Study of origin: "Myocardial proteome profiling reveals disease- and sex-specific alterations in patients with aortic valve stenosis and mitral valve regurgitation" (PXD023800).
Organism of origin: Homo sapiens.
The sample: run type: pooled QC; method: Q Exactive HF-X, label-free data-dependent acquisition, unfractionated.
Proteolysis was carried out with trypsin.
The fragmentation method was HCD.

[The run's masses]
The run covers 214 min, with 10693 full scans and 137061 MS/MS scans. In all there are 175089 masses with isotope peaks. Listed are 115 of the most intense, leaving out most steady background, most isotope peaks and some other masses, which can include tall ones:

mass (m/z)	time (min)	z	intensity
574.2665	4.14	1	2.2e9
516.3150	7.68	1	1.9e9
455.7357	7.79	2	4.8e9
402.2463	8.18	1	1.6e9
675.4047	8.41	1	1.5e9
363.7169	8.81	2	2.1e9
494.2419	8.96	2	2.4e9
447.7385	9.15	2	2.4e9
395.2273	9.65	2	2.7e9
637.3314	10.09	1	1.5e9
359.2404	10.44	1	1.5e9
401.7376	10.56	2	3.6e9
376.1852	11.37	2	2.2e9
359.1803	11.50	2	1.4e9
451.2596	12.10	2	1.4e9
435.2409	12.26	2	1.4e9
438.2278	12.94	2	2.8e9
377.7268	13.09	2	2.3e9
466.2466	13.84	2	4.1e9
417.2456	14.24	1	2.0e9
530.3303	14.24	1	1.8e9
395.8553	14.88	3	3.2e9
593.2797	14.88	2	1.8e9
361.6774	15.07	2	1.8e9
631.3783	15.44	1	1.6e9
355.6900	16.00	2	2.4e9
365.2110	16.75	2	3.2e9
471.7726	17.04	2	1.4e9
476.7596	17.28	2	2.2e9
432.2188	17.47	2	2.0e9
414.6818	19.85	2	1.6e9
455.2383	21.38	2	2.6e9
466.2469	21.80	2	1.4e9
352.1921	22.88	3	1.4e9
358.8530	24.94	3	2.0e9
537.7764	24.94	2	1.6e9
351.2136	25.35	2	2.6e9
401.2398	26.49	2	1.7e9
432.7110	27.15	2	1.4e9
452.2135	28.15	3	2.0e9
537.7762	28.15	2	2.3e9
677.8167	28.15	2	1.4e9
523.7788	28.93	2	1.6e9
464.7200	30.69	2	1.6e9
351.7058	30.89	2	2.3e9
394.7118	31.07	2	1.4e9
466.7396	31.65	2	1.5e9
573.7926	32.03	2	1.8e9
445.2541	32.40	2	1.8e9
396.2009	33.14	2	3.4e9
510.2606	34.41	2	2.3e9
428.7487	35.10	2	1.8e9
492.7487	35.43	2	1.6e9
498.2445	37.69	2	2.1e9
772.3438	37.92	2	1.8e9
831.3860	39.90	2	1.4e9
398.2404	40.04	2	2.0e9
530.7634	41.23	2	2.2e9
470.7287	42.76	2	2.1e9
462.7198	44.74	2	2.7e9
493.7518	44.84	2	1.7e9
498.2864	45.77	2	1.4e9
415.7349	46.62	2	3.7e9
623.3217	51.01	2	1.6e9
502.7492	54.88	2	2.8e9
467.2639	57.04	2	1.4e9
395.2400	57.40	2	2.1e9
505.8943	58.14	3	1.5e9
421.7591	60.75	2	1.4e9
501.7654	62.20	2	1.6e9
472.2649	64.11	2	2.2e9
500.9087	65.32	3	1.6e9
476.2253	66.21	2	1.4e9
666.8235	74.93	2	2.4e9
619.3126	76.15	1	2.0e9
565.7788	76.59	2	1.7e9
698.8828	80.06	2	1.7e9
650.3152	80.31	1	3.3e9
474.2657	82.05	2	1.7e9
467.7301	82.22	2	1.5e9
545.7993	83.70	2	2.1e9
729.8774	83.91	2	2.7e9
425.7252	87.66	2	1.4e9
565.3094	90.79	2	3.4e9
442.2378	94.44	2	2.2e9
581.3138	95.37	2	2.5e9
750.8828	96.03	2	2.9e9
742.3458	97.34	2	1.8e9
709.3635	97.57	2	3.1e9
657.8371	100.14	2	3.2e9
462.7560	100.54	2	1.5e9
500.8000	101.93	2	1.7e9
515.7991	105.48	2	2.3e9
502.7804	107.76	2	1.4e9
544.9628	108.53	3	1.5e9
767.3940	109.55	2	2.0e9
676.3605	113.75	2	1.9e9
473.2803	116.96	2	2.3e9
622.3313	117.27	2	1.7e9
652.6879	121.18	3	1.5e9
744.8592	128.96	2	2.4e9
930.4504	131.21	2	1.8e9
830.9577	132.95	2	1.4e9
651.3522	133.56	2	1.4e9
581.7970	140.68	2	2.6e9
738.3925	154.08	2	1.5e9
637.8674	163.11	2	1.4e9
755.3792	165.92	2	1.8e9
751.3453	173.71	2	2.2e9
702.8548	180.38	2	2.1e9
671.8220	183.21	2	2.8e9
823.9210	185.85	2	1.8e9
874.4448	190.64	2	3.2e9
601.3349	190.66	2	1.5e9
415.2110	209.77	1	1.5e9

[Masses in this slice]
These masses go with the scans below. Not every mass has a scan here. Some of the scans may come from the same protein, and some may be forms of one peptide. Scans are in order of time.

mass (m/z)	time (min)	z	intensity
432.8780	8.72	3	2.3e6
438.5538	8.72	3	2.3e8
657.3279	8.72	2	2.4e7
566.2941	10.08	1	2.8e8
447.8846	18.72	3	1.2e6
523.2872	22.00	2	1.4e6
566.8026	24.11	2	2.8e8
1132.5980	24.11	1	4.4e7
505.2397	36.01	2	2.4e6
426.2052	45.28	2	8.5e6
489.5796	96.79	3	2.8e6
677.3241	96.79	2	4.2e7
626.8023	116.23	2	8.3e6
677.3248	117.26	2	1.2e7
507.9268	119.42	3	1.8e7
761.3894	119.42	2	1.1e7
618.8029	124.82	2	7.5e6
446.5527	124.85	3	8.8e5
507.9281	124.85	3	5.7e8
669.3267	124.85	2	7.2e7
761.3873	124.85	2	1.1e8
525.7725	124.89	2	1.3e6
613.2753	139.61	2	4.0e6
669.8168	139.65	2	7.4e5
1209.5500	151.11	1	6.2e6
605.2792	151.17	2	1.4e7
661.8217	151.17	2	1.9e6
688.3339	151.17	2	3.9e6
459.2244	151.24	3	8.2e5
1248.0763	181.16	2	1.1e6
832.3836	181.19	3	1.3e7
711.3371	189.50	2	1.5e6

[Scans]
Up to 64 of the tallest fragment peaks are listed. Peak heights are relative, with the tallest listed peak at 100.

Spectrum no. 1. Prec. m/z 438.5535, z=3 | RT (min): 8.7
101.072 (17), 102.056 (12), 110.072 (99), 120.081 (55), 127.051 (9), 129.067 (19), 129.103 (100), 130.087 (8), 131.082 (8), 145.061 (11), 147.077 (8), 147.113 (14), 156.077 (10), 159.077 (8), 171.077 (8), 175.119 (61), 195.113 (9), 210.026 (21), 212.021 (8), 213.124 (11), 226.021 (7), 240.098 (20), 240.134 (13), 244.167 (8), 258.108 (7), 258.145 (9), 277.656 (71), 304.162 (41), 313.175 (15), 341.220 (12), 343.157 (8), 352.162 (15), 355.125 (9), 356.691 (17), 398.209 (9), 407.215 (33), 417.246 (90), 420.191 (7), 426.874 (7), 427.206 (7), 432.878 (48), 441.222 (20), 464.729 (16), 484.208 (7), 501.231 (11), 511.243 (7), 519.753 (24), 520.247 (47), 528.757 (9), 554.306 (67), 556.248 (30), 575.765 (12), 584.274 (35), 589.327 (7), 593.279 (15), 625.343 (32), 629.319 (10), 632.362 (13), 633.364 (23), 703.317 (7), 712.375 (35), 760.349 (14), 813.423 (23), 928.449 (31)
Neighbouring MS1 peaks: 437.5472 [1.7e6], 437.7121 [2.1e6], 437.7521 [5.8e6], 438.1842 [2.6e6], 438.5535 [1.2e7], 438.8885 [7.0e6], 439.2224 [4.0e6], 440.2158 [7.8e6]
Sequence: KEQDTSAHLER
Confidence: 0.99
Fragment assignments: 175.119 is y1; 304.162 is y2; 417.246 is y3; 554.306 is y4; 277.656 is y4 2+; 625.343 is y5; 313.175 is y5 2+; 712.375 is y6; 356.691 is y6 2+; 813.423 is y7; 407.215 is y7 2+; 928.449 is y8; 464.729 is y8 2+; 528.757 is y9 2+; 593.279 is y10 2+; 258.145 is b2; 501.231 is b4; 760.349 is b7; 398.209 is y7-H2O 2+; 519.753 is y9-H2O 2+; 520.247 is y9-NH3 2+; 240.134 is b2-H2O; 484.208 is b4-NH3; 584.274 is b5-H2O; 432.878 is prec-NH3 3+; 131.082 is SA-CO internal; 159.077 is SA internal; 240.098 is EQ-H2O internal; 258.108 is EQ internal; 101.072 is imm. Q; 102.056 is imm. E; 110.072 is imm. H

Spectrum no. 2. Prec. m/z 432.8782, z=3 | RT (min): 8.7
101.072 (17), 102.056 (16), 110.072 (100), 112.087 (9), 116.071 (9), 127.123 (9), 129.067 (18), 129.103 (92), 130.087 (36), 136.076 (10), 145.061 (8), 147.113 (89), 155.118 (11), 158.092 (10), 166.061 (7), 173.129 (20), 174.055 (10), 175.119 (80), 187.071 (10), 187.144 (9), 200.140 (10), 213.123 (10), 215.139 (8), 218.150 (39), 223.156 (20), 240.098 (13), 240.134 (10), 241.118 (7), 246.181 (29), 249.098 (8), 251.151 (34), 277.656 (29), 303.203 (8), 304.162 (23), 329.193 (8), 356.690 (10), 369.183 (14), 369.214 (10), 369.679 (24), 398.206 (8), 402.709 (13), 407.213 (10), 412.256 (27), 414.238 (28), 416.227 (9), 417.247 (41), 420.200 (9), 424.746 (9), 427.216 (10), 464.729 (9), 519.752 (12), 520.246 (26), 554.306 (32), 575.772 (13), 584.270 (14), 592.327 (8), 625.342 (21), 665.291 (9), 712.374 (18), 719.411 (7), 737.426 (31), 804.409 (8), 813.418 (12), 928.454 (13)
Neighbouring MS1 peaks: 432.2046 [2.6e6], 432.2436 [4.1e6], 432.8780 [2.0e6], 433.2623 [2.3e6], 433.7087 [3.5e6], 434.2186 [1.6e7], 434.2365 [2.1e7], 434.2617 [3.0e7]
Against scan 1, this peptide measures about 17.03 Da lighter. Recurring here: that scan's y4 2+, y5, y6, y6 2+, y7, y7 2+, y8 and y8 2+. Moved by the same mass, divided by the ion's charge: scan 1's y9 2+ to 520.246.
Sequence: KEQ(-nh3)DTSAHLER
Confidence: 0.75
Alternatives: none of these (prob. 0.25)
Fragment assignments: 175.119 is y1; 304.162 is y2; 417.247 is y3; 554.306 is y4; 277.656 is y4 2+; 625.342 is y5; 712.374 is y6; 356.690 is y6 2+; 813.418 is y7; 407.213 is y7 2+; 928.454 is y8; 464.729 is y8 2+; 520.246 is y9 2+; 158.092 is y1-NH3; 398.206 is y7-H2O 2+; 240.134 is b2-H2O; 241.118 is b2-NH3; 102.056 is imm. E; 110.072 is imm. H; 112.087 is imm. R-NH3

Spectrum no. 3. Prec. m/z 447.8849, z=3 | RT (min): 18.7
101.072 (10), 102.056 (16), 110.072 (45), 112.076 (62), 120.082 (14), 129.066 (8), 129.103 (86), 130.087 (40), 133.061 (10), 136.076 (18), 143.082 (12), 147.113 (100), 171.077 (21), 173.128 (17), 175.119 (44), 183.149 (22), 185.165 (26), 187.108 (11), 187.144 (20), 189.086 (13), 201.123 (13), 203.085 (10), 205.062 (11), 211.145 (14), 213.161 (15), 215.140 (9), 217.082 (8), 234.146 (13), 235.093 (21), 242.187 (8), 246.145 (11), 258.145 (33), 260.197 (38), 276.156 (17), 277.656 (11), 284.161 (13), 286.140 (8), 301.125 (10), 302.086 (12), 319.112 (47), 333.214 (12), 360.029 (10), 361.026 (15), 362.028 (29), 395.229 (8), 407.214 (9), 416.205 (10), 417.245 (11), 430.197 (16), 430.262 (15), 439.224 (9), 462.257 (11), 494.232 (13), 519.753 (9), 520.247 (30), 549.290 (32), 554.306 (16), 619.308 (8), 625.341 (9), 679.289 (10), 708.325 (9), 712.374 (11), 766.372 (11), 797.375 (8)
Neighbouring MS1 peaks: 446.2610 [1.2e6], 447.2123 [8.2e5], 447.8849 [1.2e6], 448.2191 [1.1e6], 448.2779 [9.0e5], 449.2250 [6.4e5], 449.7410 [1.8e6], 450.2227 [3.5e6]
Sequence: KEQDT(fo)SAHLER
Confidence: 0.15
Alternatives: K(fo)EQDTSAHLER (prob. 0.15); none of these (prob. 0.70)
Positional isomers that this scan does not fully resolve.
Fragment assignments (top candidate): 175.119 is y1; 417.245 is y3; 554.306 is y4; 277.656 is y4 2+; 625.341 is y5; 712.374 is y6; 258.145 is b2; 519.753 is b9 2+; 101.072 is imm. Q; 102.056 is imm. E; 110.072 is imm. H

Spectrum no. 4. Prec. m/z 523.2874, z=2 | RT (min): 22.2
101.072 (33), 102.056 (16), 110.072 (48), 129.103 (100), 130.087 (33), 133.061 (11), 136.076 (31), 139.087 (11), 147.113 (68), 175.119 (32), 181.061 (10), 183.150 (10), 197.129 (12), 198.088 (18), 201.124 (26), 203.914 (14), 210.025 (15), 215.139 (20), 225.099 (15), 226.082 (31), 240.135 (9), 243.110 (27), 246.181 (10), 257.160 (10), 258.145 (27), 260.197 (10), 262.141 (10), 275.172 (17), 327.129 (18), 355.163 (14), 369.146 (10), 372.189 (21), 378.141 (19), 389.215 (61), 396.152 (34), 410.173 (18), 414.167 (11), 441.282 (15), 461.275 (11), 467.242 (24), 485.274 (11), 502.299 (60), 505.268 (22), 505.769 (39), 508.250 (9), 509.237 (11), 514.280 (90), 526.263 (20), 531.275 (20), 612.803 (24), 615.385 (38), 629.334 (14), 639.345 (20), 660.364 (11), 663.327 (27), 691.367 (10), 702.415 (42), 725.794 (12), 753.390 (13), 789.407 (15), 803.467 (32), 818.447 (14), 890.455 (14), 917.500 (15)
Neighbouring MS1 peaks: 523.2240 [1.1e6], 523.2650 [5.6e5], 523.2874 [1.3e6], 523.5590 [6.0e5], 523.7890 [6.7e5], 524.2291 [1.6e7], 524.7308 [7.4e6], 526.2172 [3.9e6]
Sequence: QNTSLINQK
Confidence: 0.99
Fragment assignments: 147.113 is y1; 275.172 is y2; 389.215 is y3; 502.299 is y4; 615.385 is y5; 702.415 is y6; 803.467 is y7; 917.500 is y8; 243.110 is b2; 129.103 is y1-H2O; 130.087 is y1-NH3; 257.160 is y2-H2O; 258.145 is y2-NH3; 372.189 is y3-NH3; 485.274 is y4-NH3; 225.099 is b2-H2O; 226.082 is b2-NH3; 327.129 is b3-NH3; 414.167 is b4-NH3; 526.263 is b5-H2O; 639.345 is b6-H2O; 753.390 is b7-H2O; 101.072 is a1; 514.280 is prec-H2O 2+; 201.124 is SL internal

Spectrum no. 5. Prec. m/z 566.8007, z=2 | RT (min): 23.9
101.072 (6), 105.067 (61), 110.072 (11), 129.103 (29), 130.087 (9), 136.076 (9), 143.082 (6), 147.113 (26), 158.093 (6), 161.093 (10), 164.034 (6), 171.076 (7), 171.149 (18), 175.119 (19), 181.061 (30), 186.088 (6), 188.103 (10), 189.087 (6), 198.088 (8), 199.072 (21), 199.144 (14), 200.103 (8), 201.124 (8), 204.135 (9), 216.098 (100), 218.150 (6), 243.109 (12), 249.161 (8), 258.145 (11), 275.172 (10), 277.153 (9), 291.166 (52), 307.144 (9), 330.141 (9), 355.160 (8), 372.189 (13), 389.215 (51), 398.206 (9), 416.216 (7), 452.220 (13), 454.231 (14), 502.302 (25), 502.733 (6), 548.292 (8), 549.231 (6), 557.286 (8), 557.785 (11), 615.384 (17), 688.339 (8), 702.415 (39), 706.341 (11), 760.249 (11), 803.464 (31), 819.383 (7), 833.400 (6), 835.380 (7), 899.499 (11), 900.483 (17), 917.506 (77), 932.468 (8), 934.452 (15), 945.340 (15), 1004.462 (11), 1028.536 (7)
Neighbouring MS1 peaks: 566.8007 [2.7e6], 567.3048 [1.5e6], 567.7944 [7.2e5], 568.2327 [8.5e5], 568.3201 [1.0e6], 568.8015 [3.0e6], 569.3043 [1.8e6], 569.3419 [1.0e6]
Relative to scan 4, this peptide measures about 87.03 Da heavier. The peaks in common include that scan's y1, y2, y3, y4, y5, y6, y7 and y8. Shifted by that mass: that scan's b2 to 330.141 (b3 here).
Sequence: SQNTSLINQK
Confidence: 0.99
Fragment assignments: 147.113 is y1; 275.172 is y2; 389.215 is y3; 502.302 is y4; 615.384 is y5; 702.415 is y6; 803.464 is y7; 917.506 is y8; 216.098 is b2; 330.141 is b3; 129.103 is y1-H2O; 130.087 is y1-NH3; 258.145 is y2-NH3; 372.189 is y3-NH3; 899.499 is y8-H2O; 900.483 is y8-NH3; 1028.536 is y9-NH3; 198.088 is b2-H2O; 199.072 is b2-NH3; 188.103 is a2; 161.093 is TS-CO internal; 171.076 is TS-H2O internal; 189.087 is TS internal; 201.124 is SL internal; 243.109 is QN internal; 416.216 is NTSL internal; 101.072 is imm. Q

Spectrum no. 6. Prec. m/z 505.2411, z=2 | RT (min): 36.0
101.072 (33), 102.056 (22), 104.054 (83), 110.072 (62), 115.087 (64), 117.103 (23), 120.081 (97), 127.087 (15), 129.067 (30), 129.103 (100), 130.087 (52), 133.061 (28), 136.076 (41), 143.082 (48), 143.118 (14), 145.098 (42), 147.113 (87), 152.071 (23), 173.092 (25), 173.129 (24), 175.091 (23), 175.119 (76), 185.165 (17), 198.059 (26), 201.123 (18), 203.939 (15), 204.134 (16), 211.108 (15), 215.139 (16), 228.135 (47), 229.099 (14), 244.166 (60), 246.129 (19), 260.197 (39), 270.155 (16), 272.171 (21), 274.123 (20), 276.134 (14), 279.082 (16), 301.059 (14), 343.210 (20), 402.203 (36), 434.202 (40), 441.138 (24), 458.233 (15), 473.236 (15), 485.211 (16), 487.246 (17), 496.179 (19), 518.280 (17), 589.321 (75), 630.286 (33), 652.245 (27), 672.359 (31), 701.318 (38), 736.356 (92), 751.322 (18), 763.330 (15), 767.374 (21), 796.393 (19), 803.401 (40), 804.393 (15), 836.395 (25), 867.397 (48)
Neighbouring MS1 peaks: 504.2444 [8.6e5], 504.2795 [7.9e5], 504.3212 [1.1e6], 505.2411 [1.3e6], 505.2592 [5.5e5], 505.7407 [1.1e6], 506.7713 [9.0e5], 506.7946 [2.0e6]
Sequence: AAMM(ox)AEELK
Confidence: 0.99
Fragment assignments: 147.113 is y1; 260.197 is y2; 518.280 is y4; 589.321 is y5; 736.356 is y6; 867.397 is y7; 434.202 is y7 2+; 143.082 is b2; 274.123 is b3; 129.103 is y1-H2O; 130.087 is y1-NH3; 672.359 is y6-CH4SO; 803.401 is y7-CH4SO; 402.203 is y7-CH4SO 2+; 115.087 is a2; 246.129 is a3; 102.056 is imm. E; 104.054 is imm. M

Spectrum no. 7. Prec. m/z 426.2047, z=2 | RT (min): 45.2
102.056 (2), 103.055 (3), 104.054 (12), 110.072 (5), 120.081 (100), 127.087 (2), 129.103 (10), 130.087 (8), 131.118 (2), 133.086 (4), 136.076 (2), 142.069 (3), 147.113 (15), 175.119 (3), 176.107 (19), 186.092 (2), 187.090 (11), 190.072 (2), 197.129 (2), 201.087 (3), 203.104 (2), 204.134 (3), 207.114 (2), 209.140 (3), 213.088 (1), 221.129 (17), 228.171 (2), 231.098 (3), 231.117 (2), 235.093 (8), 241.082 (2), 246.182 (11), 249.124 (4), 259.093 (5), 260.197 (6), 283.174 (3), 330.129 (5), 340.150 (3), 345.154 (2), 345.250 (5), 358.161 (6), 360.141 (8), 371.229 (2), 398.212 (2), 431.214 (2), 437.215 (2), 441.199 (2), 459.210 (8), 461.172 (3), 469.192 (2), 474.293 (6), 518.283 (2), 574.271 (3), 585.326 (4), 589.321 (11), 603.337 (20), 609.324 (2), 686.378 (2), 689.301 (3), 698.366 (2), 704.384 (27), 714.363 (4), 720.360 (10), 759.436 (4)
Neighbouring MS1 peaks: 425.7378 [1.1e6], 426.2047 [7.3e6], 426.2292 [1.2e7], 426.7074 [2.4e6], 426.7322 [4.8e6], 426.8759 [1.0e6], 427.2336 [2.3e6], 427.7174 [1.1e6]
Relative to scan 6, this peptide measures about 158.07 Da lighter. Recurring here: scan 6's y1, y2, y4 and y5.
Sequence: MMAEELK
Confidence: 0.98
Fragment assignments: 147.113 is y1; 260.197 is y2; 518.283 is y4; 589.321 is y5; 720.360 is y6; 129.103 is y1-H2O; 130.087 is y1-NH3; 371.229 is y3-H2O; 235.093 is a2; 102.056 is imm. E; 104.054 is imm. M

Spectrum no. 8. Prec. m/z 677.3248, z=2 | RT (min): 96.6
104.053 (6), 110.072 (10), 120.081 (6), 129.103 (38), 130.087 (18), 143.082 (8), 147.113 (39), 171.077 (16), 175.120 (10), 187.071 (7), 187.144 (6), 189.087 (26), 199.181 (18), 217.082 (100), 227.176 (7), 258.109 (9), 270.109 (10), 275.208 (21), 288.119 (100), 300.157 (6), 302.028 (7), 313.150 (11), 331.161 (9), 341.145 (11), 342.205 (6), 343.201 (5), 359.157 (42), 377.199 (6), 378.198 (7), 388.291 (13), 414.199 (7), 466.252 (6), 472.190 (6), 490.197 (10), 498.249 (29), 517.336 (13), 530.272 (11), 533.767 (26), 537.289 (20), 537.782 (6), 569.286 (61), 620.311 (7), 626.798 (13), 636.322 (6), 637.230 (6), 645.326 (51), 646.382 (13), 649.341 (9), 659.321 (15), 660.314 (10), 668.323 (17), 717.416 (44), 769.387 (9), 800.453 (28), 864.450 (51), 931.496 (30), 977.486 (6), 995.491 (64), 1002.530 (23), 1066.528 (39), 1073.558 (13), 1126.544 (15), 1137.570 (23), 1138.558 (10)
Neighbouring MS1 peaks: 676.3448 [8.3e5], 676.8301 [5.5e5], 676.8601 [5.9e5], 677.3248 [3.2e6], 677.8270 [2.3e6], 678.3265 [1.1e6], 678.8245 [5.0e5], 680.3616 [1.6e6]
Sequence: TDAAMM(ox)AEELKK
Confidence: 0.99
Fragment assignments: 147.113 is y1; 275.208 is y2; 388.291 is y3; 517.336 is y4; 646.382 is y5; 717.416 is y6; 864.450 is y7; 995.491 is y8; 498.249 is y8 2+; 1066.528 is y9; 533.767 is y9 2+; 1137.570 is y10; 569.286 is y10 2+; 626.798 is y11 2+; 217.082 is b2; 288.119 is b3; 359.157 is b4; 490.197 is b5; 637.230 is b6; 129.103 is y1-H2O; 130.087 is y1-NH3; 800.453 is y7-CH4SO; 931.496 is y8-CH4SO; 977.486 is y8-H2O; 466.252 is y8-CH4SO 2+; 1002.530 is y9-CH4SO; 537.289 is y10-CH4SO 2+; 270.109 is b3-H2O; 341.145 is b4-H2O; 472.190 is b5-H2O; 189.087 is a2; 331.161 is a4; 645.326 is prec-CH4SO 2+; 668.323 is prec-H2O 2+; 143.082 is AA internal; 187.071 is DA internal; 258.109 is DAA internal; 104.053 is imm. M

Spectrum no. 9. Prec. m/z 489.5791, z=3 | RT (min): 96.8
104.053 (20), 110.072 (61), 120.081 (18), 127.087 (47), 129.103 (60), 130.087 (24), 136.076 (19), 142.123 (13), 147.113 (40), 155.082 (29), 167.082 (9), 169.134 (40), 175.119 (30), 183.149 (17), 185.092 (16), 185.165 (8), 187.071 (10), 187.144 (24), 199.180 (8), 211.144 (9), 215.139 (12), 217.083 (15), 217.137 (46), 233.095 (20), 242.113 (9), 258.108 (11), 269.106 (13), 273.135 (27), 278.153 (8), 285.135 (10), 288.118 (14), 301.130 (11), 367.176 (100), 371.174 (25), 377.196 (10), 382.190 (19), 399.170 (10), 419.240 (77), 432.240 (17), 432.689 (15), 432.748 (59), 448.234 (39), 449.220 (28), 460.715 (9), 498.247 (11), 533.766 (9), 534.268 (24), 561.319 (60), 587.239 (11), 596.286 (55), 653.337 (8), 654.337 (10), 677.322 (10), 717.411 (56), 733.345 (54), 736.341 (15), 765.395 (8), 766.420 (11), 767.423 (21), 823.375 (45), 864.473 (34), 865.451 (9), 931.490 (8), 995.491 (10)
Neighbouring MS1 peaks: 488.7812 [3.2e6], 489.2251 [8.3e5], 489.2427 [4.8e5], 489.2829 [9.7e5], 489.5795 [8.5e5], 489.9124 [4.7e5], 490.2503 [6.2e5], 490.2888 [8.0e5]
Sequence: ITDAAMM(ox)AEELKK
Confidence: 0.45
Alternatives: ITDAAM(ox)MAEELKK (prob. 0.35); none of these (prob. 0.20)
Positional isomers that this scan does not fully resolve.
Fragment assignments (top candidate): 147.113 is y1; 717.411 is y6; 995.491 is y8; 498.247 is y8 2+; 533.766 is y9 2+; 677.322 is y12 2+; 215.139 is b2; 129.103 is y1-H2O; 130.087 is y1-NH3; 931.490 is y8-CH4SO; 187.144 is a2; 104.053 is imm. M

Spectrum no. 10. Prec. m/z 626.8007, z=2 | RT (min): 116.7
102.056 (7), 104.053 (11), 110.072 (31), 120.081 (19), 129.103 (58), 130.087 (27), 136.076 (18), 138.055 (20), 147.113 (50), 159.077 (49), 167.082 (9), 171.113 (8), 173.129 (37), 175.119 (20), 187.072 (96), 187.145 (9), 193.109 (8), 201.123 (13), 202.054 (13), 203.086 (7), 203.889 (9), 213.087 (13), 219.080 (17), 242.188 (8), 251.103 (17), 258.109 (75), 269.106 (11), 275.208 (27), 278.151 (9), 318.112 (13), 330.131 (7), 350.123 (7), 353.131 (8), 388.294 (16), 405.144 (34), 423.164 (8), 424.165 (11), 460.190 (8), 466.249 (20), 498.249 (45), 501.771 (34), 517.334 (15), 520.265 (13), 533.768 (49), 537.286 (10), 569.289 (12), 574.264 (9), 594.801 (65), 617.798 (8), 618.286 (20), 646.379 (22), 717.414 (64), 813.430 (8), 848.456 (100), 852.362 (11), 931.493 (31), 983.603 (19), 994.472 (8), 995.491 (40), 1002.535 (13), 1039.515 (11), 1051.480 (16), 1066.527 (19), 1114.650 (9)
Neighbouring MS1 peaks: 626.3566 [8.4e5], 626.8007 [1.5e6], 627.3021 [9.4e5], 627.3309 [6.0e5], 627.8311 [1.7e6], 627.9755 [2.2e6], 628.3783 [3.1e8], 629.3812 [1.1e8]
Relative to scan 8, the neutral mass is about 101.05 Da lighter. The peaks in common include that scan's y4, y5, y6, y8, y8 2+, y9, y9 2+ and y10 2+. Shifted by that mass: scan 8's b3 to 187.072 (b2 here), b4 to 258.109 (b3 here).
Sequence: DAAM(ox)MAEELKK
Confidence: 0.99
Fragment assignments: 147.113 is y1; 275.208 is y2; 388.294 is y3; 517.334 is y4; 646.379 is y5; 717.414 is y6; 848.456 is y7; 995.491 is y8; 498.249 is y8 2+; 1066.527 is y9; 533.768 is y9 2+; 569.289 is y10 2+; 187.072 is b2; 258.109 is b3; 405.144 is b4; 129.103 is y1-H2O; 130.087 is y1-NH3; 931.493 is y8-CH4SO; 466.249 is y8-CH4SO 2+; 1002.535 is y9-CH4SO; 501.771 is y9-CH4SO 2+; 537.286 is y10-CH4SO 2+; 159.077 is a2; 594.801 is prec-CH4SO 2+; 617.798 is prec-H2O 2+; 618.286 is prec-NH3 2+; 203.086 is MA internal; 219.080 is AM(ox) internal; 242.188 is LK internal; 330.131 is AEE internal; 350.123 is AM(ox)M internal; 102.056 is imm. E; 104.053 is imm. M

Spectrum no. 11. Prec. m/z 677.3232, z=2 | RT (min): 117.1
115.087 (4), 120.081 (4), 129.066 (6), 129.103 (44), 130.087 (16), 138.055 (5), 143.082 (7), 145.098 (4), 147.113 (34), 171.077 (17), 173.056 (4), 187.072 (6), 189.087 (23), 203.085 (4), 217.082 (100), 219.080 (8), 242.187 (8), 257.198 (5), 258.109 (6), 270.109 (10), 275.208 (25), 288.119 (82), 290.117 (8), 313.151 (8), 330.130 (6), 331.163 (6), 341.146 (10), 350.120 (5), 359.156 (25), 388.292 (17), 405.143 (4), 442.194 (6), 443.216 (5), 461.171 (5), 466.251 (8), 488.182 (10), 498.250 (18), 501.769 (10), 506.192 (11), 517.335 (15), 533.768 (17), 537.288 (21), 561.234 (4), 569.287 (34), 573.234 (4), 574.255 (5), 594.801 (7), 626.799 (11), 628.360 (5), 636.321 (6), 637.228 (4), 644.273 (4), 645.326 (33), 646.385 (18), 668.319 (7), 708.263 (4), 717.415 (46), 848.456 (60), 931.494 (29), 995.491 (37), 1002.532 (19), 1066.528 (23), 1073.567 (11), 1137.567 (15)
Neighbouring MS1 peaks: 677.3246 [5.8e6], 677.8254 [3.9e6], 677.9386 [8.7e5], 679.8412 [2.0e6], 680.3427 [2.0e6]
Same precursor as scan 8, but 21 min later. A modification may sit on another residue here, which would move the fragments between the two sites. The peaks in common include scan 8's y6, y8, y8 2+, y9, y9 2+, y10, y10 2+ and y11 2+.
Sequence: TDAAM(ox)MAEELKK
Confidence: 0.99
Fragment assignments: 147.113 is y1; 275.208 is y2; 388.292 is y3; 517.335 is y4; 717.415 is y6; 848.456 is y7; 995.491 is y8; 498.250 is y8 2+; 1066.528 is y9; 533.768 is y9 2+; 1137.567 is y10; 569.287 is y10 2+; 626.799 is y11 2+; 217.082 is b2; 288.119 is b3; 359.156 is b4; 506.192 is b5; 637.228 is b6; 708.263 is b7; 129.103 is y1-H2O; 130.087 is y1-NH3; 257.198 is y2-H2O; 931.494 is y8-CH4SO; 466.251 is y8-CH4SO 2+; 1002.532 is y9-CH4SO; 501.769 is y9-CH4SO 2+; 1073.567 is y10-CH4SO; 537.288 is y10-CH4SO 2+; 594.801 is y11-CH4SO 2+; 270.109 is b3-H2O; 341.146 is b4-H2O; 442.194 is b5-CH4SO; 488.182 is b5-H2O; 573.234 is b6-CH4SO; 644.273 is b7-CH4SO; 189.087 is a2; 331.163 is a4; 645.326 is prec-CH4SO 2+; 668.319 is prec-H2O 2+; 115.087 is AA-CO internal; 143.082 is AA internal; 187.072 is DA internal; 203.085 is MA internal; 219.080 is AM(ox) internal; 242.187 is LK internal; 258.109 is DAA internal; 290.117 is AAM(ox) internal; 330.130 is AEE internal; 350.120 is AM(ox)M internal; 405.143 is DAAM(ox) internal; 443.216 is AEEL internal; 461.171 is MAEE internal

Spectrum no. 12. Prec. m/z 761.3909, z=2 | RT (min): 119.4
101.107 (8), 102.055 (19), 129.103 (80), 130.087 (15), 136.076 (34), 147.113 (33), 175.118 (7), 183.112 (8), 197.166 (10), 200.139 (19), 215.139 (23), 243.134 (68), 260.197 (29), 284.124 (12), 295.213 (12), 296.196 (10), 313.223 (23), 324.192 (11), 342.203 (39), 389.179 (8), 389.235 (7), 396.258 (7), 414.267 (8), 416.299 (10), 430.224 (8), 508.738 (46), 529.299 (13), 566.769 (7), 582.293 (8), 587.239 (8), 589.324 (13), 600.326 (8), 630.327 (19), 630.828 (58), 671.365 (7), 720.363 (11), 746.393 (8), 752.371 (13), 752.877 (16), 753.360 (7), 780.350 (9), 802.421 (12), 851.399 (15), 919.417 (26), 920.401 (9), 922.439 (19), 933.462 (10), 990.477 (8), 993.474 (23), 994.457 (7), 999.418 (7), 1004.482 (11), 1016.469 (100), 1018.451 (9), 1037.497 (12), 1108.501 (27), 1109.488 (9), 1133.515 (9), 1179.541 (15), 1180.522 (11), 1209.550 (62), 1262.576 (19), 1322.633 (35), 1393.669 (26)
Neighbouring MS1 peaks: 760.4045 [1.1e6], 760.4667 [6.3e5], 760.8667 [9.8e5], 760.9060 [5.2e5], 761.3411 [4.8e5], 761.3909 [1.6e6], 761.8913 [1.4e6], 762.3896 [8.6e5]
Against scan 7, this peptide measures about 670.37 Da heavier. The peaks in common include scan 7's y1, y2, y5 and y6.
Sequence: KAITDAAMMAEELK
Confidence: 0.99
Fragment assignments: 147.113 is y1; 260.197 is y2; 389.235 is y3; 589.324 is y5; 720.363 is y6; 851.399 is y7; 922.439 is y8; 993.474 is y9; 1108.501 is y10; 1209.550 is y11; 1322.633 is y12; 1393.669 is y13; 200.139 is b2; 313.223 is b3; 414.267 is b4; 529.299 is b5; 600.326 is b6; 671.365 is b7; 802.421 is b8; 933.462 is b9; 1004.482 is b10; 1262.576 is b12; 129.103 is y1-H2O; 130.087 is y1-NH3; 183.112 is b2-NH3; 295.213 is b3-H2O; 296.196 is b3-NH3; 396.258 is b4-H2O; 101.107 is a1; 752.371 is prec-H2O 2+; 752.877 is prec-NH3 2+; 215.139 is IT internal; 243.134 is EL internal; 102.055 is imm. E

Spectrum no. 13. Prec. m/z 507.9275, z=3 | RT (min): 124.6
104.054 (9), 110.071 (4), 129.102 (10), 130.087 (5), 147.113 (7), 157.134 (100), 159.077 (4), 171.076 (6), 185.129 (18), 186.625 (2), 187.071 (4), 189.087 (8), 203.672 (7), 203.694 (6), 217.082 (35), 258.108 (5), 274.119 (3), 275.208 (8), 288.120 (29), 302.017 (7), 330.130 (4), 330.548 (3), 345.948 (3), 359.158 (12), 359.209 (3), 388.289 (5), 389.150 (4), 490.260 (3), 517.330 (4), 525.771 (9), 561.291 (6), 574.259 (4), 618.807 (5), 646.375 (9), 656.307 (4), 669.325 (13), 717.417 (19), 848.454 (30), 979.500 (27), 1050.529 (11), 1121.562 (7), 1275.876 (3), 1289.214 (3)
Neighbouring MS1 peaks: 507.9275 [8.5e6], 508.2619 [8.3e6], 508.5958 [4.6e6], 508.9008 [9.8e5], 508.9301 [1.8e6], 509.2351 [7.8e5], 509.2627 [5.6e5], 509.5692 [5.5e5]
Against scan 8, the neutral mass is about 168.13 Da heavier. The peaks in common include scan 8's y1, y2, y3, y4, y5 and y6.
Sequence: AITDAAMMAEELKK
Confidence: 0.99
Fragment assignments: 147.113 is y1; 275.208 is y2; 388.289 is y3; 517.330 is y4; 646.375 is y5; 717.417 is y6; 359.209 is y6 2+; 848.454 is y7; 979.500 is y8; 490.260 is y8 2+; 1050.529 is y9; 525.771 is y9 2+; 1121.562 is y10; 561.291 is y10 2+; 618.807 is y11 2+; 669.325 is y12 2+; 185.129 is b2; 129.102 is y1-H2O; 130.087 is y1-NH3; 656.307 is b7-H2O; 157.134 is a2; 159.077 is DA-CO internal; 187.071 is DA internal; 189.087 is TD-CO internal; 217.082 is TD internal; 258.108 is DAA internal; 274.119 is AAM internal; 288.120 is TDA internal; 330.130 is AEE internal; 359.158 is TDAA internal; 389.150 is DAAM internal; 104.054 is imm. M

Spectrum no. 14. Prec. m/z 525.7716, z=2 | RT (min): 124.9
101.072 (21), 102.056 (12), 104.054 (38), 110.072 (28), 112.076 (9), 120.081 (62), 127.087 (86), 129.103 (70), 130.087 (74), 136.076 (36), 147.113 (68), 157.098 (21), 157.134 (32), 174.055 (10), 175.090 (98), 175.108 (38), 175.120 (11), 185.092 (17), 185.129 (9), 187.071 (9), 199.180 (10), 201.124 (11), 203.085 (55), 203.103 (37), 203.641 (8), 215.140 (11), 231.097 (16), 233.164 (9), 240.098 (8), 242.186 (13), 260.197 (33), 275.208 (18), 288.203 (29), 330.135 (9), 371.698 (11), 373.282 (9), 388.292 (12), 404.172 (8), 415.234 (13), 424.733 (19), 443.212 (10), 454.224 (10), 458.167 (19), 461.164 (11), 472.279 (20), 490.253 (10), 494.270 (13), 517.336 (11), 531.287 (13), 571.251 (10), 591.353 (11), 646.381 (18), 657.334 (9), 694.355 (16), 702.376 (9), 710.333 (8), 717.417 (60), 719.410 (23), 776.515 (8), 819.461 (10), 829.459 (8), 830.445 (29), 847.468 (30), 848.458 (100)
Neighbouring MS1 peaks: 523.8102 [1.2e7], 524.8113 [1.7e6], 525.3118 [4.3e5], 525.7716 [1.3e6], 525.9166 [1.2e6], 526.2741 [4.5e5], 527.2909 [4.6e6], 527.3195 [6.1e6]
Compared with scan 13, the neutral mass is about 471.23 Da lighter. The two peak together, so the shorter may have broken off the longer in the ion source. The peaks in common include scan 13's y1, y2, y3, y4, y5, y6, y7 and y8 2+.
Sequence: AMMAEELKK
Confidence: 0.99
Fragment assignments: 147.113 is y1; 275.208 is y2; 388.292 is y3; 517.336 is y4; 646.381 is y5; 717.417 is y6; 848.458 is y7; 424.733 is y7 2+; 490.253 is y8 2+; 203.085 is b2; 129.103 is y1-H2O; 130.087 is y1-NH3; 830.445 is y7-H2O; 175.090 is a2; 443.212 is AEEL internal; 102.056 is imm. E; 104.054 is imm. M

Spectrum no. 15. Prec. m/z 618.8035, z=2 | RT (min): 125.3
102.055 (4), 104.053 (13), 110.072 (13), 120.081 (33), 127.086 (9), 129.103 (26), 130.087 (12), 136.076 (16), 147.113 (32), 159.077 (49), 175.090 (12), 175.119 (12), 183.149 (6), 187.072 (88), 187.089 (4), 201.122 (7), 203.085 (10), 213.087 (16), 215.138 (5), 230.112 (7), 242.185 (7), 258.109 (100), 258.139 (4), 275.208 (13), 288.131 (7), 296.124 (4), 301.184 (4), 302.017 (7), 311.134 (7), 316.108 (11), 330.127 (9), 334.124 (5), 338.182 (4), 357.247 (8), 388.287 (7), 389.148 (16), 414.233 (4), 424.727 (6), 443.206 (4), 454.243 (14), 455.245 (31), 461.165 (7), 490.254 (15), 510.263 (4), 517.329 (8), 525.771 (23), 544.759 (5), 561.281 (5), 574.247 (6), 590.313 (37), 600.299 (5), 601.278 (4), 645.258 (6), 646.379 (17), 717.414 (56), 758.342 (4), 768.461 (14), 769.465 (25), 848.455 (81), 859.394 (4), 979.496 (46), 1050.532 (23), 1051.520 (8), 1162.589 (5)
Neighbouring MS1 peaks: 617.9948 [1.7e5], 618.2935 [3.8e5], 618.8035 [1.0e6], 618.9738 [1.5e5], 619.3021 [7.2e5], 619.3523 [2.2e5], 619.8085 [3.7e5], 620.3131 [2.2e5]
Compared with scan 10, this peptide measures about 15.99 Da lighter. Shared peaks include that scan's b2, b3, y1, y2, y4, y5, y6 and y7. Shifted by that mass, divided by the ion's charge: that scan's b4 to 389.148, y8 to 979.496, y8 2+ to 490.254, y9 to 1050.532, y9 2+ to 525.771.
Sequence: DAAMMAEELKK
Confidence: 0.99
Fragment assignments: 147.113 is y1; 275.208 is y2; 517.329 is y4; 646.379 is y5; 717.414 is y6; 848.455 is y7; 424.727 is y7 2+; 979.496 is y8; 490.254 is y8 2+; 1050.532 is y9; 525.771 is y9 2+; 187.072 is b2; 258.109 is b3; 389.148 is b4; 129.103 is y1-H2O; 130.087 is y1-NH3; 159.077 is a2; 230.112 is a3; 175.090 is AM-CO internal; 203.085 is AM internal; 242.185 is LK internal; 330.127 is AEE internal; 334.124 is AMM internal; 102.055 is imm. E; 104.053 is imm. M

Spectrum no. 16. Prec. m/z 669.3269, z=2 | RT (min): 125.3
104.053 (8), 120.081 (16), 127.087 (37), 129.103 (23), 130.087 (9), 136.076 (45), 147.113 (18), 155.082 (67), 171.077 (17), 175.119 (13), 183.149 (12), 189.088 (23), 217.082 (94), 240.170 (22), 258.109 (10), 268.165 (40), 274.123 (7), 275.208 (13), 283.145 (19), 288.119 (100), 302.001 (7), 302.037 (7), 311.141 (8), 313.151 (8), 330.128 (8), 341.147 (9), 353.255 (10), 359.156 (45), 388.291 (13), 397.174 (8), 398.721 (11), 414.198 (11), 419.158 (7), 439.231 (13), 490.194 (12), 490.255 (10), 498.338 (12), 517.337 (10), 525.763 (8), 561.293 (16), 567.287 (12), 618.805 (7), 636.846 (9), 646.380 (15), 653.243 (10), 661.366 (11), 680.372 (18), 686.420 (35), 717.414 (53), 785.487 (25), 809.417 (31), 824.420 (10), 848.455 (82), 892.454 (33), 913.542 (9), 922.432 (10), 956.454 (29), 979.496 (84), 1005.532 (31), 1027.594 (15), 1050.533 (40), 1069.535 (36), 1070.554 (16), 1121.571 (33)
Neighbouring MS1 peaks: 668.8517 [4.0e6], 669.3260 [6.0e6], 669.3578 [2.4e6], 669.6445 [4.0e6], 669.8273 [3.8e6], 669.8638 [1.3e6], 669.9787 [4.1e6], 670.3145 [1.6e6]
Against scan 11, the neutral mass is about 15.99 Da lighter. Shared peaks include scan 11's b3, b4, y1, y2, y3, y4, y6 and y7. Moved by the same mass, divided by the ion's charge: scan 11's b5 to 490.194, y8 to 979.496, y8 2+ to 490.255, y9 to 1050.533, y10 to 1121.571.
Sequence: TDAAMMAEELKK
Confidence: 0.99
Fragment assignments: 147.113 is y1; 275.208 is y2; 388.291 is y3; 517.337 is y4; 646.380 is y5; 717.414 is y6; 848.455 is y7; 979.496 is y8; 490.255 is y8 2+; 1050.533 is y9; 1121.571 is y10; 561.293 is y10 2+; 618.805 is y11 2+; 217.082 is b2; 288.119 is b3; 359.156 is b4; 490.194 is b5; 129.103 is y1-H2O; 130.087 is y1-NH3; 341.147 is b4-H2O; 189.088 is a2; 258.109 is DAA internal; 274.123 is AAM internal; 330.128 is AEE internal; 104.053 is imm. M

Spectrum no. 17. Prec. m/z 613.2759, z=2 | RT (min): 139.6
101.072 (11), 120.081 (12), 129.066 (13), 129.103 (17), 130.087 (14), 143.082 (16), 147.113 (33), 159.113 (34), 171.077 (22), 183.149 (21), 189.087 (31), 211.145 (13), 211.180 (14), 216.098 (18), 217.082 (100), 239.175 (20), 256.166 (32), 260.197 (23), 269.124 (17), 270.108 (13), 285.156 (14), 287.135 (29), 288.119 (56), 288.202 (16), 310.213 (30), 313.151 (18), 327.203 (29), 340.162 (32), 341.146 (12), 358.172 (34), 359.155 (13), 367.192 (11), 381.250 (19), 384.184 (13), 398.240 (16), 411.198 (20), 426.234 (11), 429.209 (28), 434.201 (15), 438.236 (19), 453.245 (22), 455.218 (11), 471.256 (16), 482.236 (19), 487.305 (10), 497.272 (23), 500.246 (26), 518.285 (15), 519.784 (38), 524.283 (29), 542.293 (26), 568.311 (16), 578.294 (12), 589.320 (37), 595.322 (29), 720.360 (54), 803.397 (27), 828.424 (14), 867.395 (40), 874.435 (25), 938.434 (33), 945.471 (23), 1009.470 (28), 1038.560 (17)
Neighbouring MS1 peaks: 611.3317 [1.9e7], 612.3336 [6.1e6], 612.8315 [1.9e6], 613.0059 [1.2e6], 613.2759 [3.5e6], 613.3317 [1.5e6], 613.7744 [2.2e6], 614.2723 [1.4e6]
Against scan 11, this peptide measures about 128.09 Da lighter. Recurring here: that scan's b2, b3, b4 and y1. Moved by the same mass, divided by the ion's charge: that scan's y3 to 260.197 (y2 here), y6 to 589.320 (y5 here), y7 to 720.360 (y6 here), y8 to 867.395 (y7 here), y8 2+ to 434.201 (y7 2+ here).
Sequence: TDAAM(ox)MAEELK
Confidence: 0.90
Alternatives: TDAAMM(ox)AEELK (prob. 0.10)
Positional isomers that this scan does not fully resolve.
Fragment assignments (top candidate): 147.113 is y1; 260.197 is y2; 518.285 is y4; 589.320 is y5; 720.360 is y6; 867.395 is y7; 434.201 is y7 2+; 938.434 is y8; 1009.470 is y9; 217.082 is b2; 288.119 is b3; 359.155 is b4; 129.103 is y1-H2O; 130.087 is y1-NH3; 803.397 is y7-CH4SO; 874.435 is y8-CH4SO; 945.471 is y9-CH4SO; 270.108 is b3-H2O; 341.146 is b4-H2O; 189.087 is a2

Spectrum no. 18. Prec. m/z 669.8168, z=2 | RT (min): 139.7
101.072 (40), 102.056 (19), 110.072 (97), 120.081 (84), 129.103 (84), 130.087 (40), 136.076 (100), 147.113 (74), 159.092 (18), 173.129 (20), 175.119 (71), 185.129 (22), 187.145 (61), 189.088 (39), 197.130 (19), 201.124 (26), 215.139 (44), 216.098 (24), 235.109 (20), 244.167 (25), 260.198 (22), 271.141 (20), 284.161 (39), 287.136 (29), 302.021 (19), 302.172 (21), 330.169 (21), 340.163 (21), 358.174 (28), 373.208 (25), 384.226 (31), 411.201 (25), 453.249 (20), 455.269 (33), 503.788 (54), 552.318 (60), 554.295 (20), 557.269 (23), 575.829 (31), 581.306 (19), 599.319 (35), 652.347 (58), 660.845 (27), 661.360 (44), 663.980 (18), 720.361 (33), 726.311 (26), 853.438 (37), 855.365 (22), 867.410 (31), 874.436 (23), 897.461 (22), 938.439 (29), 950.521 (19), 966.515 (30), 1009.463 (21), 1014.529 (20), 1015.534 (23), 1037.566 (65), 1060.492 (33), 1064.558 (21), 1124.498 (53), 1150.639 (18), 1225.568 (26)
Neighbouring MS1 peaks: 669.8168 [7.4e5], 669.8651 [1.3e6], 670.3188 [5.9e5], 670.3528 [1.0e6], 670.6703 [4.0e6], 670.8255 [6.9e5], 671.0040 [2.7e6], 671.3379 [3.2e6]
Relative to scan 17, the neutral mass is about 113.08 Da heavier. The peaks in common include that scan's y1, y2, y6, y7, y8 and y9. Moved by the same mass: scan 17's b2 to 330.169 (b3 here).
Sequence: ITDAAM(ox)MAEELK
Confidence: 0.95
Fragment assignments: 147.113 is y1; 260.198 is y2; 720.361 is y6; 867.410 is y7; 938.439 is y8; 1009.463 is y9; 1124.498 is y10; 1225.568 is y11; 215.139 is b2; 330.169 is b3; 129.103 is y1-H2O; 130.087 is y1-NH3; 874.436 is y8-CH4SO; 197.130 is b2-H2O; 187.145 is a2; 302.172 is a3; 102.056 is imm. E

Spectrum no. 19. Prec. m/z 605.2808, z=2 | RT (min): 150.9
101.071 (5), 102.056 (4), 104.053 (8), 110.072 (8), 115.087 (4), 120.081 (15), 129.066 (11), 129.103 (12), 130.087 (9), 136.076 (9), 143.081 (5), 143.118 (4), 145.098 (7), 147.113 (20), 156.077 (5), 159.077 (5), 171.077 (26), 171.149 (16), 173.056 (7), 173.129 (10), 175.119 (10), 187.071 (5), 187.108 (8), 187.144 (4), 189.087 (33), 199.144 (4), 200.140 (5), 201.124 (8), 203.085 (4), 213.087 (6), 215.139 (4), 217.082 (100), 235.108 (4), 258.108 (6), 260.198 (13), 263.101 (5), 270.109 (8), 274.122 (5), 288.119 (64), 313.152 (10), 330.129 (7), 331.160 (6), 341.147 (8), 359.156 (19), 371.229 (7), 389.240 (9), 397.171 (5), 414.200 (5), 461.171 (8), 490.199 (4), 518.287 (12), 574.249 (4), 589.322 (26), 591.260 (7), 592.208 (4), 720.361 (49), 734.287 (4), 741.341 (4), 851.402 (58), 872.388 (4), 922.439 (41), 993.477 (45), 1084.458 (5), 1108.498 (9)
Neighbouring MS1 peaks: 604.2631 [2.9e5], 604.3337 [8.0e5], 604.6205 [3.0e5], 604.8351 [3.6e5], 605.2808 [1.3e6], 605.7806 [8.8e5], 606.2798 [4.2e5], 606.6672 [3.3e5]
Relative to scan 17, this peptide measures about 15.99 Da lighter. Shared peaks include that scan's b2, b3, b4, y1, y2, y4, y5 and y6. Shifted by that mass: scan 17's y7 to 851.402, y8 to 922.439, y9 to 993.477.
Sequence: TDAAMMAEELK
Confidence: 0.99
Fragment assignments: 147.113 is y1; 260.198 is y2; 389.240 is y3; 518.287 is y4; 589.322 is y5; 720.361 is y6; 851.402 is y7; 922.439 is y8; 993.477 is y9; 1108.498 is y10; 217.082 is b2; 288.119 is b3; 359.156 is b4; 490.199 is b5; 129.103 is y1-H2O; 130.087 is y1-NH3; 371.229 is y3-H2O; 270.109 is b3-H2O; 341.147 is b4-H2O; 189.087 is a2; 331.160 is a4; 115.087 is AA-CO internal; 143.081 is AA internal; 159.077 is DA-CO internal; 187.071 is DA internal; 203.085 is AM internal; 258.108 is DAA internal; 274.122 is AAM internal; 330.129 is AEE internal; 461.171 is MAEE internal; 102.056 is imm. E; 104.053 is imm. M

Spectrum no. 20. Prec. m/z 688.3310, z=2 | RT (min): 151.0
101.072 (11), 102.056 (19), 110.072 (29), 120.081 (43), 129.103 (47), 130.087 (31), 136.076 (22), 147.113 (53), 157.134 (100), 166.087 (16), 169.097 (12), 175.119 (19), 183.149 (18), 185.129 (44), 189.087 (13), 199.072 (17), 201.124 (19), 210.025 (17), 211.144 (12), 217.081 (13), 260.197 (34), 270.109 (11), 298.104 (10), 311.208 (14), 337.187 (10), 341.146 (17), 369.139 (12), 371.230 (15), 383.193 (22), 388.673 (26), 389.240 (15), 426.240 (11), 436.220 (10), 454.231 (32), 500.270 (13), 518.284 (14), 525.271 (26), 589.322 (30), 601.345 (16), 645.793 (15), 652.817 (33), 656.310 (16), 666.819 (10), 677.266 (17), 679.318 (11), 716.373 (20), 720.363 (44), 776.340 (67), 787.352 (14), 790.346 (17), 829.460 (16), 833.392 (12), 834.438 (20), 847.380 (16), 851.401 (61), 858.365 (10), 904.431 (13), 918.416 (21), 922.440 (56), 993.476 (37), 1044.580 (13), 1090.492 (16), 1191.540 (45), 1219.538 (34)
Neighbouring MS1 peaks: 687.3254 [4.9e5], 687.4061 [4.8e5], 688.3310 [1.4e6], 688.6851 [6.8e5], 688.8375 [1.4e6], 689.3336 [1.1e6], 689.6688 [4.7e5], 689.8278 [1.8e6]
Against scan 12, this peptide measures about 146.12 Da lighter. Recurring here: that scan's y1, y2, y3, y5, y6, y7, y8 and y9. Shifted by that mass: scan 12's b8 to 656.310 (b7 here), b9 to 787.352 (b8 here).
Sequence: AITD(-h2o)AAMMAEELK
Confidence: 0.85
Alternatives: none of these (prob. 0.15)
Fragment assignments: 147.113 is y1; 260.197 is y2; 389.240 is y3; 518.284 is y4; 589.322 is y5; 720.363 is y6; 851.401 is y7; 922.440 is y8; 993.476 is y9; 1090.492 is y10; 1191.540 is y11; 652.817 is y12 2+; 185.129 is b2; 383.193 is b4; 454.231 is b5; 525.271 is b6; 656.310 is b7; 787.352 is b8; 129.103 is y1-H2O; 130.087 is y1-NH3; 371.230 is y3-H2O; 500.270 is y4-H2O; 833.392 is y7-H2O; 904.431 is y8-H2O; 436.220 is b5-H2O; 157.134 is a2; 199.072 is TD(-h2o) internal; 270.109 is TD(-h2o)A internal; 341.146 is TD(-h2o)AA internal; 102.056 is imm. E

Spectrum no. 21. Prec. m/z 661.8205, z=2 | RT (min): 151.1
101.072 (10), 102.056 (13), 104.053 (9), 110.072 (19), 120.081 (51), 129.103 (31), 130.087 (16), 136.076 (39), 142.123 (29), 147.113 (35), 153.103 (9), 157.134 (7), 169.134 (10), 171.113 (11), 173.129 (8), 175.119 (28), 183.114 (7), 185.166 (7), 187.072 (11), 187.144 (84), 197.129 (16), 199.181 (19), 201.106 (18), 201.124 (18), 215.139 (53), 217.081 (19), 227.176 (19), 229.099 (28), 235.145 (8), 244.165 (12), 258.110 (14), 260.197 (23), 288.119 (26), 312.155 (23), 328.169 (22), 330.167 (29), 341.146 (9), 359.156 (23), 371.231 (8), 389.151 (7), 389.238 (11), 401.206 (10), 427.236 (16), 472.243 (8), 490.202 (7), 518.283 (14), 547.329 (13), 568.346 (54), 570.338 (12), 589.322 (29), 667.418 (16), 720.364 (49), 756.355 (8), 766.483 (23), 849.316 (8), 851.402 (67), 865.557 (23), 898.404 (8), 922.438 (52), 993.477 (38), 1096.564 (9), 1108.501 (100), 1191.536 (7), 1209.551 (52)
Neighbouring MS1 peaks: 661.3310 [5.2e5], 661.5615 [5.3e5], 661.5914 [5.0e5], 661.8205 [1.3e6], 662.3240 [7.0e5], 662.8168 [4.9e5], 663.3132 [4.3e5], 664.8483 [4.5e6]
Relative to scan 18, this peptide measures about 15.99 Da lighter. Recurring here: that scan's b2, b3, y1, y2 and y6. Shifted by that mass: that scan's y7 to 851.402, y8 to 922.438, y9 to 993.477, y10 to 1108.501, y11 to 1209.551.
Sequence: ITDAAMMAEELK
Confidence: 0.99
Fragment assignments: 147.113 is y1; 260.197 is y2; 389.238 is y3; 518.283 is y4; 589.322 is y5; 720.364 is y6; 851.402 is y7; 922.438 is y8; 993.477 is y9; 1108.501 is y10; 1209.551 is y11; 215.139 is b2; 330.167 is b3; 401.206 is b4; 472.243 is b5; 129.103 is y1-H2O; 130.087 is y1-NH3; 371.231 is y3-H2O; 1191.536 is y11-H2O; 197.129 is b2-H2O; 312.155 is b3-H2O; 187.144 is a2; 187.072 is DA internal; 217.081 is TD internal; 258.110 is DAA internal; 288.119 is TDA internal; 359.156 is TDAA internal; 389.151 is DAAM internal; 102.056 is imm. E; 104.053 is imm. M

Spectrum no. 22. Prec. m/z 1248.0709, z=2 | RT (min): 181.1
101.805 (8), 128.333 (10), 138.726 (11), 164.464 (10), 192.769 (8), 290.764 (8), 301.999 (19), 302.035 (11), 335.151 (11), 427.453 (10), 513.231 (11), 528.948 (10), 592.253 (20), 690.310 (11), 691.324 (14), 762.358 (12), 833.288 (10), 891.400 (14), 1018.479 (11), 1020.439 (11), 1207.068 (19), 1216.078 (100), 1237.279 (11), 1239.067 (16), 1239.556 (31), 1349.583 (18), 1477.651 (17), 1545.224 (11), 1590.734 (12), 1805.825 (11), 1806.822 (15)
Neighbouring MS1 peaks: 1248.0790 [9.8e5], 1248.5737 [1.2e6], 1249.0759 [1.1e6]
Sequence: KM(ox)DADLSQLQTEVEEAVQEC(cam)R
Confidence: 0.99
Fragment assignments: 335.151 is y2; 592.253 is y4; 691.324 is y5; 762.358 is y6; 891.400 is y7; 1020.439 is y8; 1349.583 is y11; 1477.651 is y12; 1590.734 is y13; 1805.825 is y15; 690.310 is b6; 1018.479 is b9; 513.231 is b5-CH4SO; 1216.078 is prec-CH4SO 2+; 1239.067 is prec-H2O 2+; 1239.556 is prec-NH3 2+; 1806.822 is y15 isotope

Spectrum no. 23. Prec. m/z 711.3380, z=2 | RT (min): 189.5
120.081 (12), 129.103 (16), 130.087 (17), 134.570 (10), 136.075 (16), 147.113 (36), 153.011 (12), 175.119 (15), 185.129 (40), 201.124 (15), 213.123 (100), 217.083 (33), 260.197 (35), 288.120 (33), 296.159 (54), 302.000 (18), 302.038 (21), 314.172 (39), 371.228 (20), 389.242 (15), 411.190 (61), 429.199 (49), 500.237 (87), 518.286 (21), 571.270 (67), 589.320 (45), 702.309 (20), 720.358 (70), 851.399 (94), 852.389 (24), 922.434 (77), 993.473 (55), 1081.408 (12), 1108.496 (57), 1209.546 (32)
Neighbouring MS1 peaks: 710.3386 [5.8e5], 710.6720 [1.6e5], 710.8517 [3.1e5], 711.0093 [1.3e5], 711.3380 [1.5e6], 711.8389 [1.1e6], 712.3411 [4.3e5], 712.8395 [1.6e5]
Relative to scan 20, this peptide measures about 46.01 Da heavier. Shared peaks include that scan's y2, y3, y4, y5, y6, y7, y8 and y9. Shifted by that mass: scan 20's b4 to 429.199, b5 to 500.237, b7 to 702.309.
Sequence: (fo)-AITDAAMMAEELK
Confidence: 0.90
Fragment assignments: 147.113 is y1; 260.197 is y2; 389.242 is y3; 518.286 is y4; 589.320 is y5; 720.358 is y6; 851.399 is y7; 922.434 is y8; 993.473 is y9; 1108.496 is y10; 1209.546 is y11; 213.123 is b2; 314.172 is b3; 429.199 is b4; 500.237 is b5; 571.270 is b6; 702.309 is b7; 129.103 is y1-H2O; 130.087 is y1-NH3; 371.228 is y3-H2O; 296.159 is b3-H2O; 411.190 is b4-H2O; 185.129 is a2; 217.083 is TD internal; 288.120 is TDA internal

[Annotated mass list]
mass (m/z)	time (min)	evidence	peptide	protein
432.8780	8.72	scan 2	KEQ(-nh3)DTSAHLER (uncertain)	MYH7 (or a close relative), if the peptide is right
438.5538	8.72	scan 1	KEQDTSAHLER	MYH7 (or a close relative)
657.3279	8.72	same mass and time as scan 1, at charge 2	KEQDTSAHLER	MYH7 (or a close relative)
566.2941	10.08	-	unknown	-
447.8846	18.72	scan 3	KEQDT(fo)SAHLER (only a guess)	MYH7 (or a close relative), if the peptide is right
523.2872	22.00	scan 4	QNTSLINQK	MYH7 (or a close relative)
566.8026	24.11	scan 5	SQNTSLINQK	MYH7 (or a close relative)
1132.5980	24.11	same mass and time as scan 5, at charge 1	SQNTSLINQK	MYH7 (or a close relative)
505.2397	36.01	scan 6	AAMM(ox)AEELK	MYH7 (or a close relative)
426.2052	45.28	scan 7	MMAEELK	MYH7 (or a close relative)
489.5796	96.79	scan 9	ITDAAMM(ox)AEELKK (only a guess)	MYH7 (or a close relative), if the peptide is right
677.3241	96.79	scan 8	TDAAMM(ox)AEELKK	MYH7 (or a close relative)
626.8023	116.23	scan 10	DAAM(ox)MAEELKK	MYH7 (or a close relative)
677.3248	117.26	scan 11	TDAAM(ox)MAEELKK	MYH7 (or a close relative)
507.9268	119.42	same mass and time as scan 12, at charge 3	KAITDAAMMAEELK	MYH7 (or a close relative)
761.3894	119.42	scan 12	KAITDAAMMAEELK	MYH7 (or a close relative)
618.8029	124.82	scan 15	DAAMMAEELKK	MYH7 (or a close relative)
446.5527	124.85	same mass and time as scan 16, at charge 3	TDAAMMAEELKK	MYH7 (or a close relative)
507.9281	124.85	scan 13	AITDAAMMAEELKK	MYH7 (or a close relative)
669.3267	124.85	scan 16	TDAAMMAEELKK	MYH7 (or a close relative)
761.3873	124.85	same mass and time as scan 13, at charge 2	AITDAAMMAEELKK	MYH7 (or a close relative)
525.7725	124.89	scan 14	AMMAEELKK	MYH7 (or a close relative)
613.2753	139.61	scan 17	TDAAM(ox)MAEELK (site uncertain)	MYH7 (or a close relative)
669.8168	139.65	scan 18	ITDAAM(ox)MAEELK	MYH7 (or a close relative)
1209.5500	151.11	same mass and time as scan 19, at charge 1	TDAAMMAEELK	MYH7 (or a close relative)
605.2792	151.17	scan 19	TDAAMMAEELK	MYH7 (or a close relative)
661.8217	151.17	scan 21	ITDAAMMAEELK	MYH7 (or a close relative)
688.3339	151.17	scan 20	AITD(-h2o)AAMMAEELK	MYH7 (or a close relative)
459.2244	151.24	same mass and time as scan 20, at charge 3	AITD(-h2o)AAMMAEELK	MYH7 (or a close relative)
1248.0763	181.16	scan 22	KM(ox)DADLSQLQTEVEEAVQEC(cam)R	MYH7
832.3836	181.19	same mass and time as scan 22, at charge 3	KM(ox)DADLSQLQTEVEEAVQEC(cam)R	MYH7
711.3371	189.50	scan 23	(fo)-AITDAAMMAEELK	MYH7 (or a close relative)

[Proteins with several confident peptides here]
- Scans 1, 4, 5, 6, 7, 8, 10, 11, 12, 13, 14, 15, 16, 17, 18, 19, 20, 21, 22 and 23: 14 peptides of Myosin-7 (MYH7, P12883). These scans cover residues 1718-1727, 1729-1749 and 1757-1781 of its 1935 residues. 13 of the peptides could also come from a close relative. Scans 2, 3 and 9 may belong here too.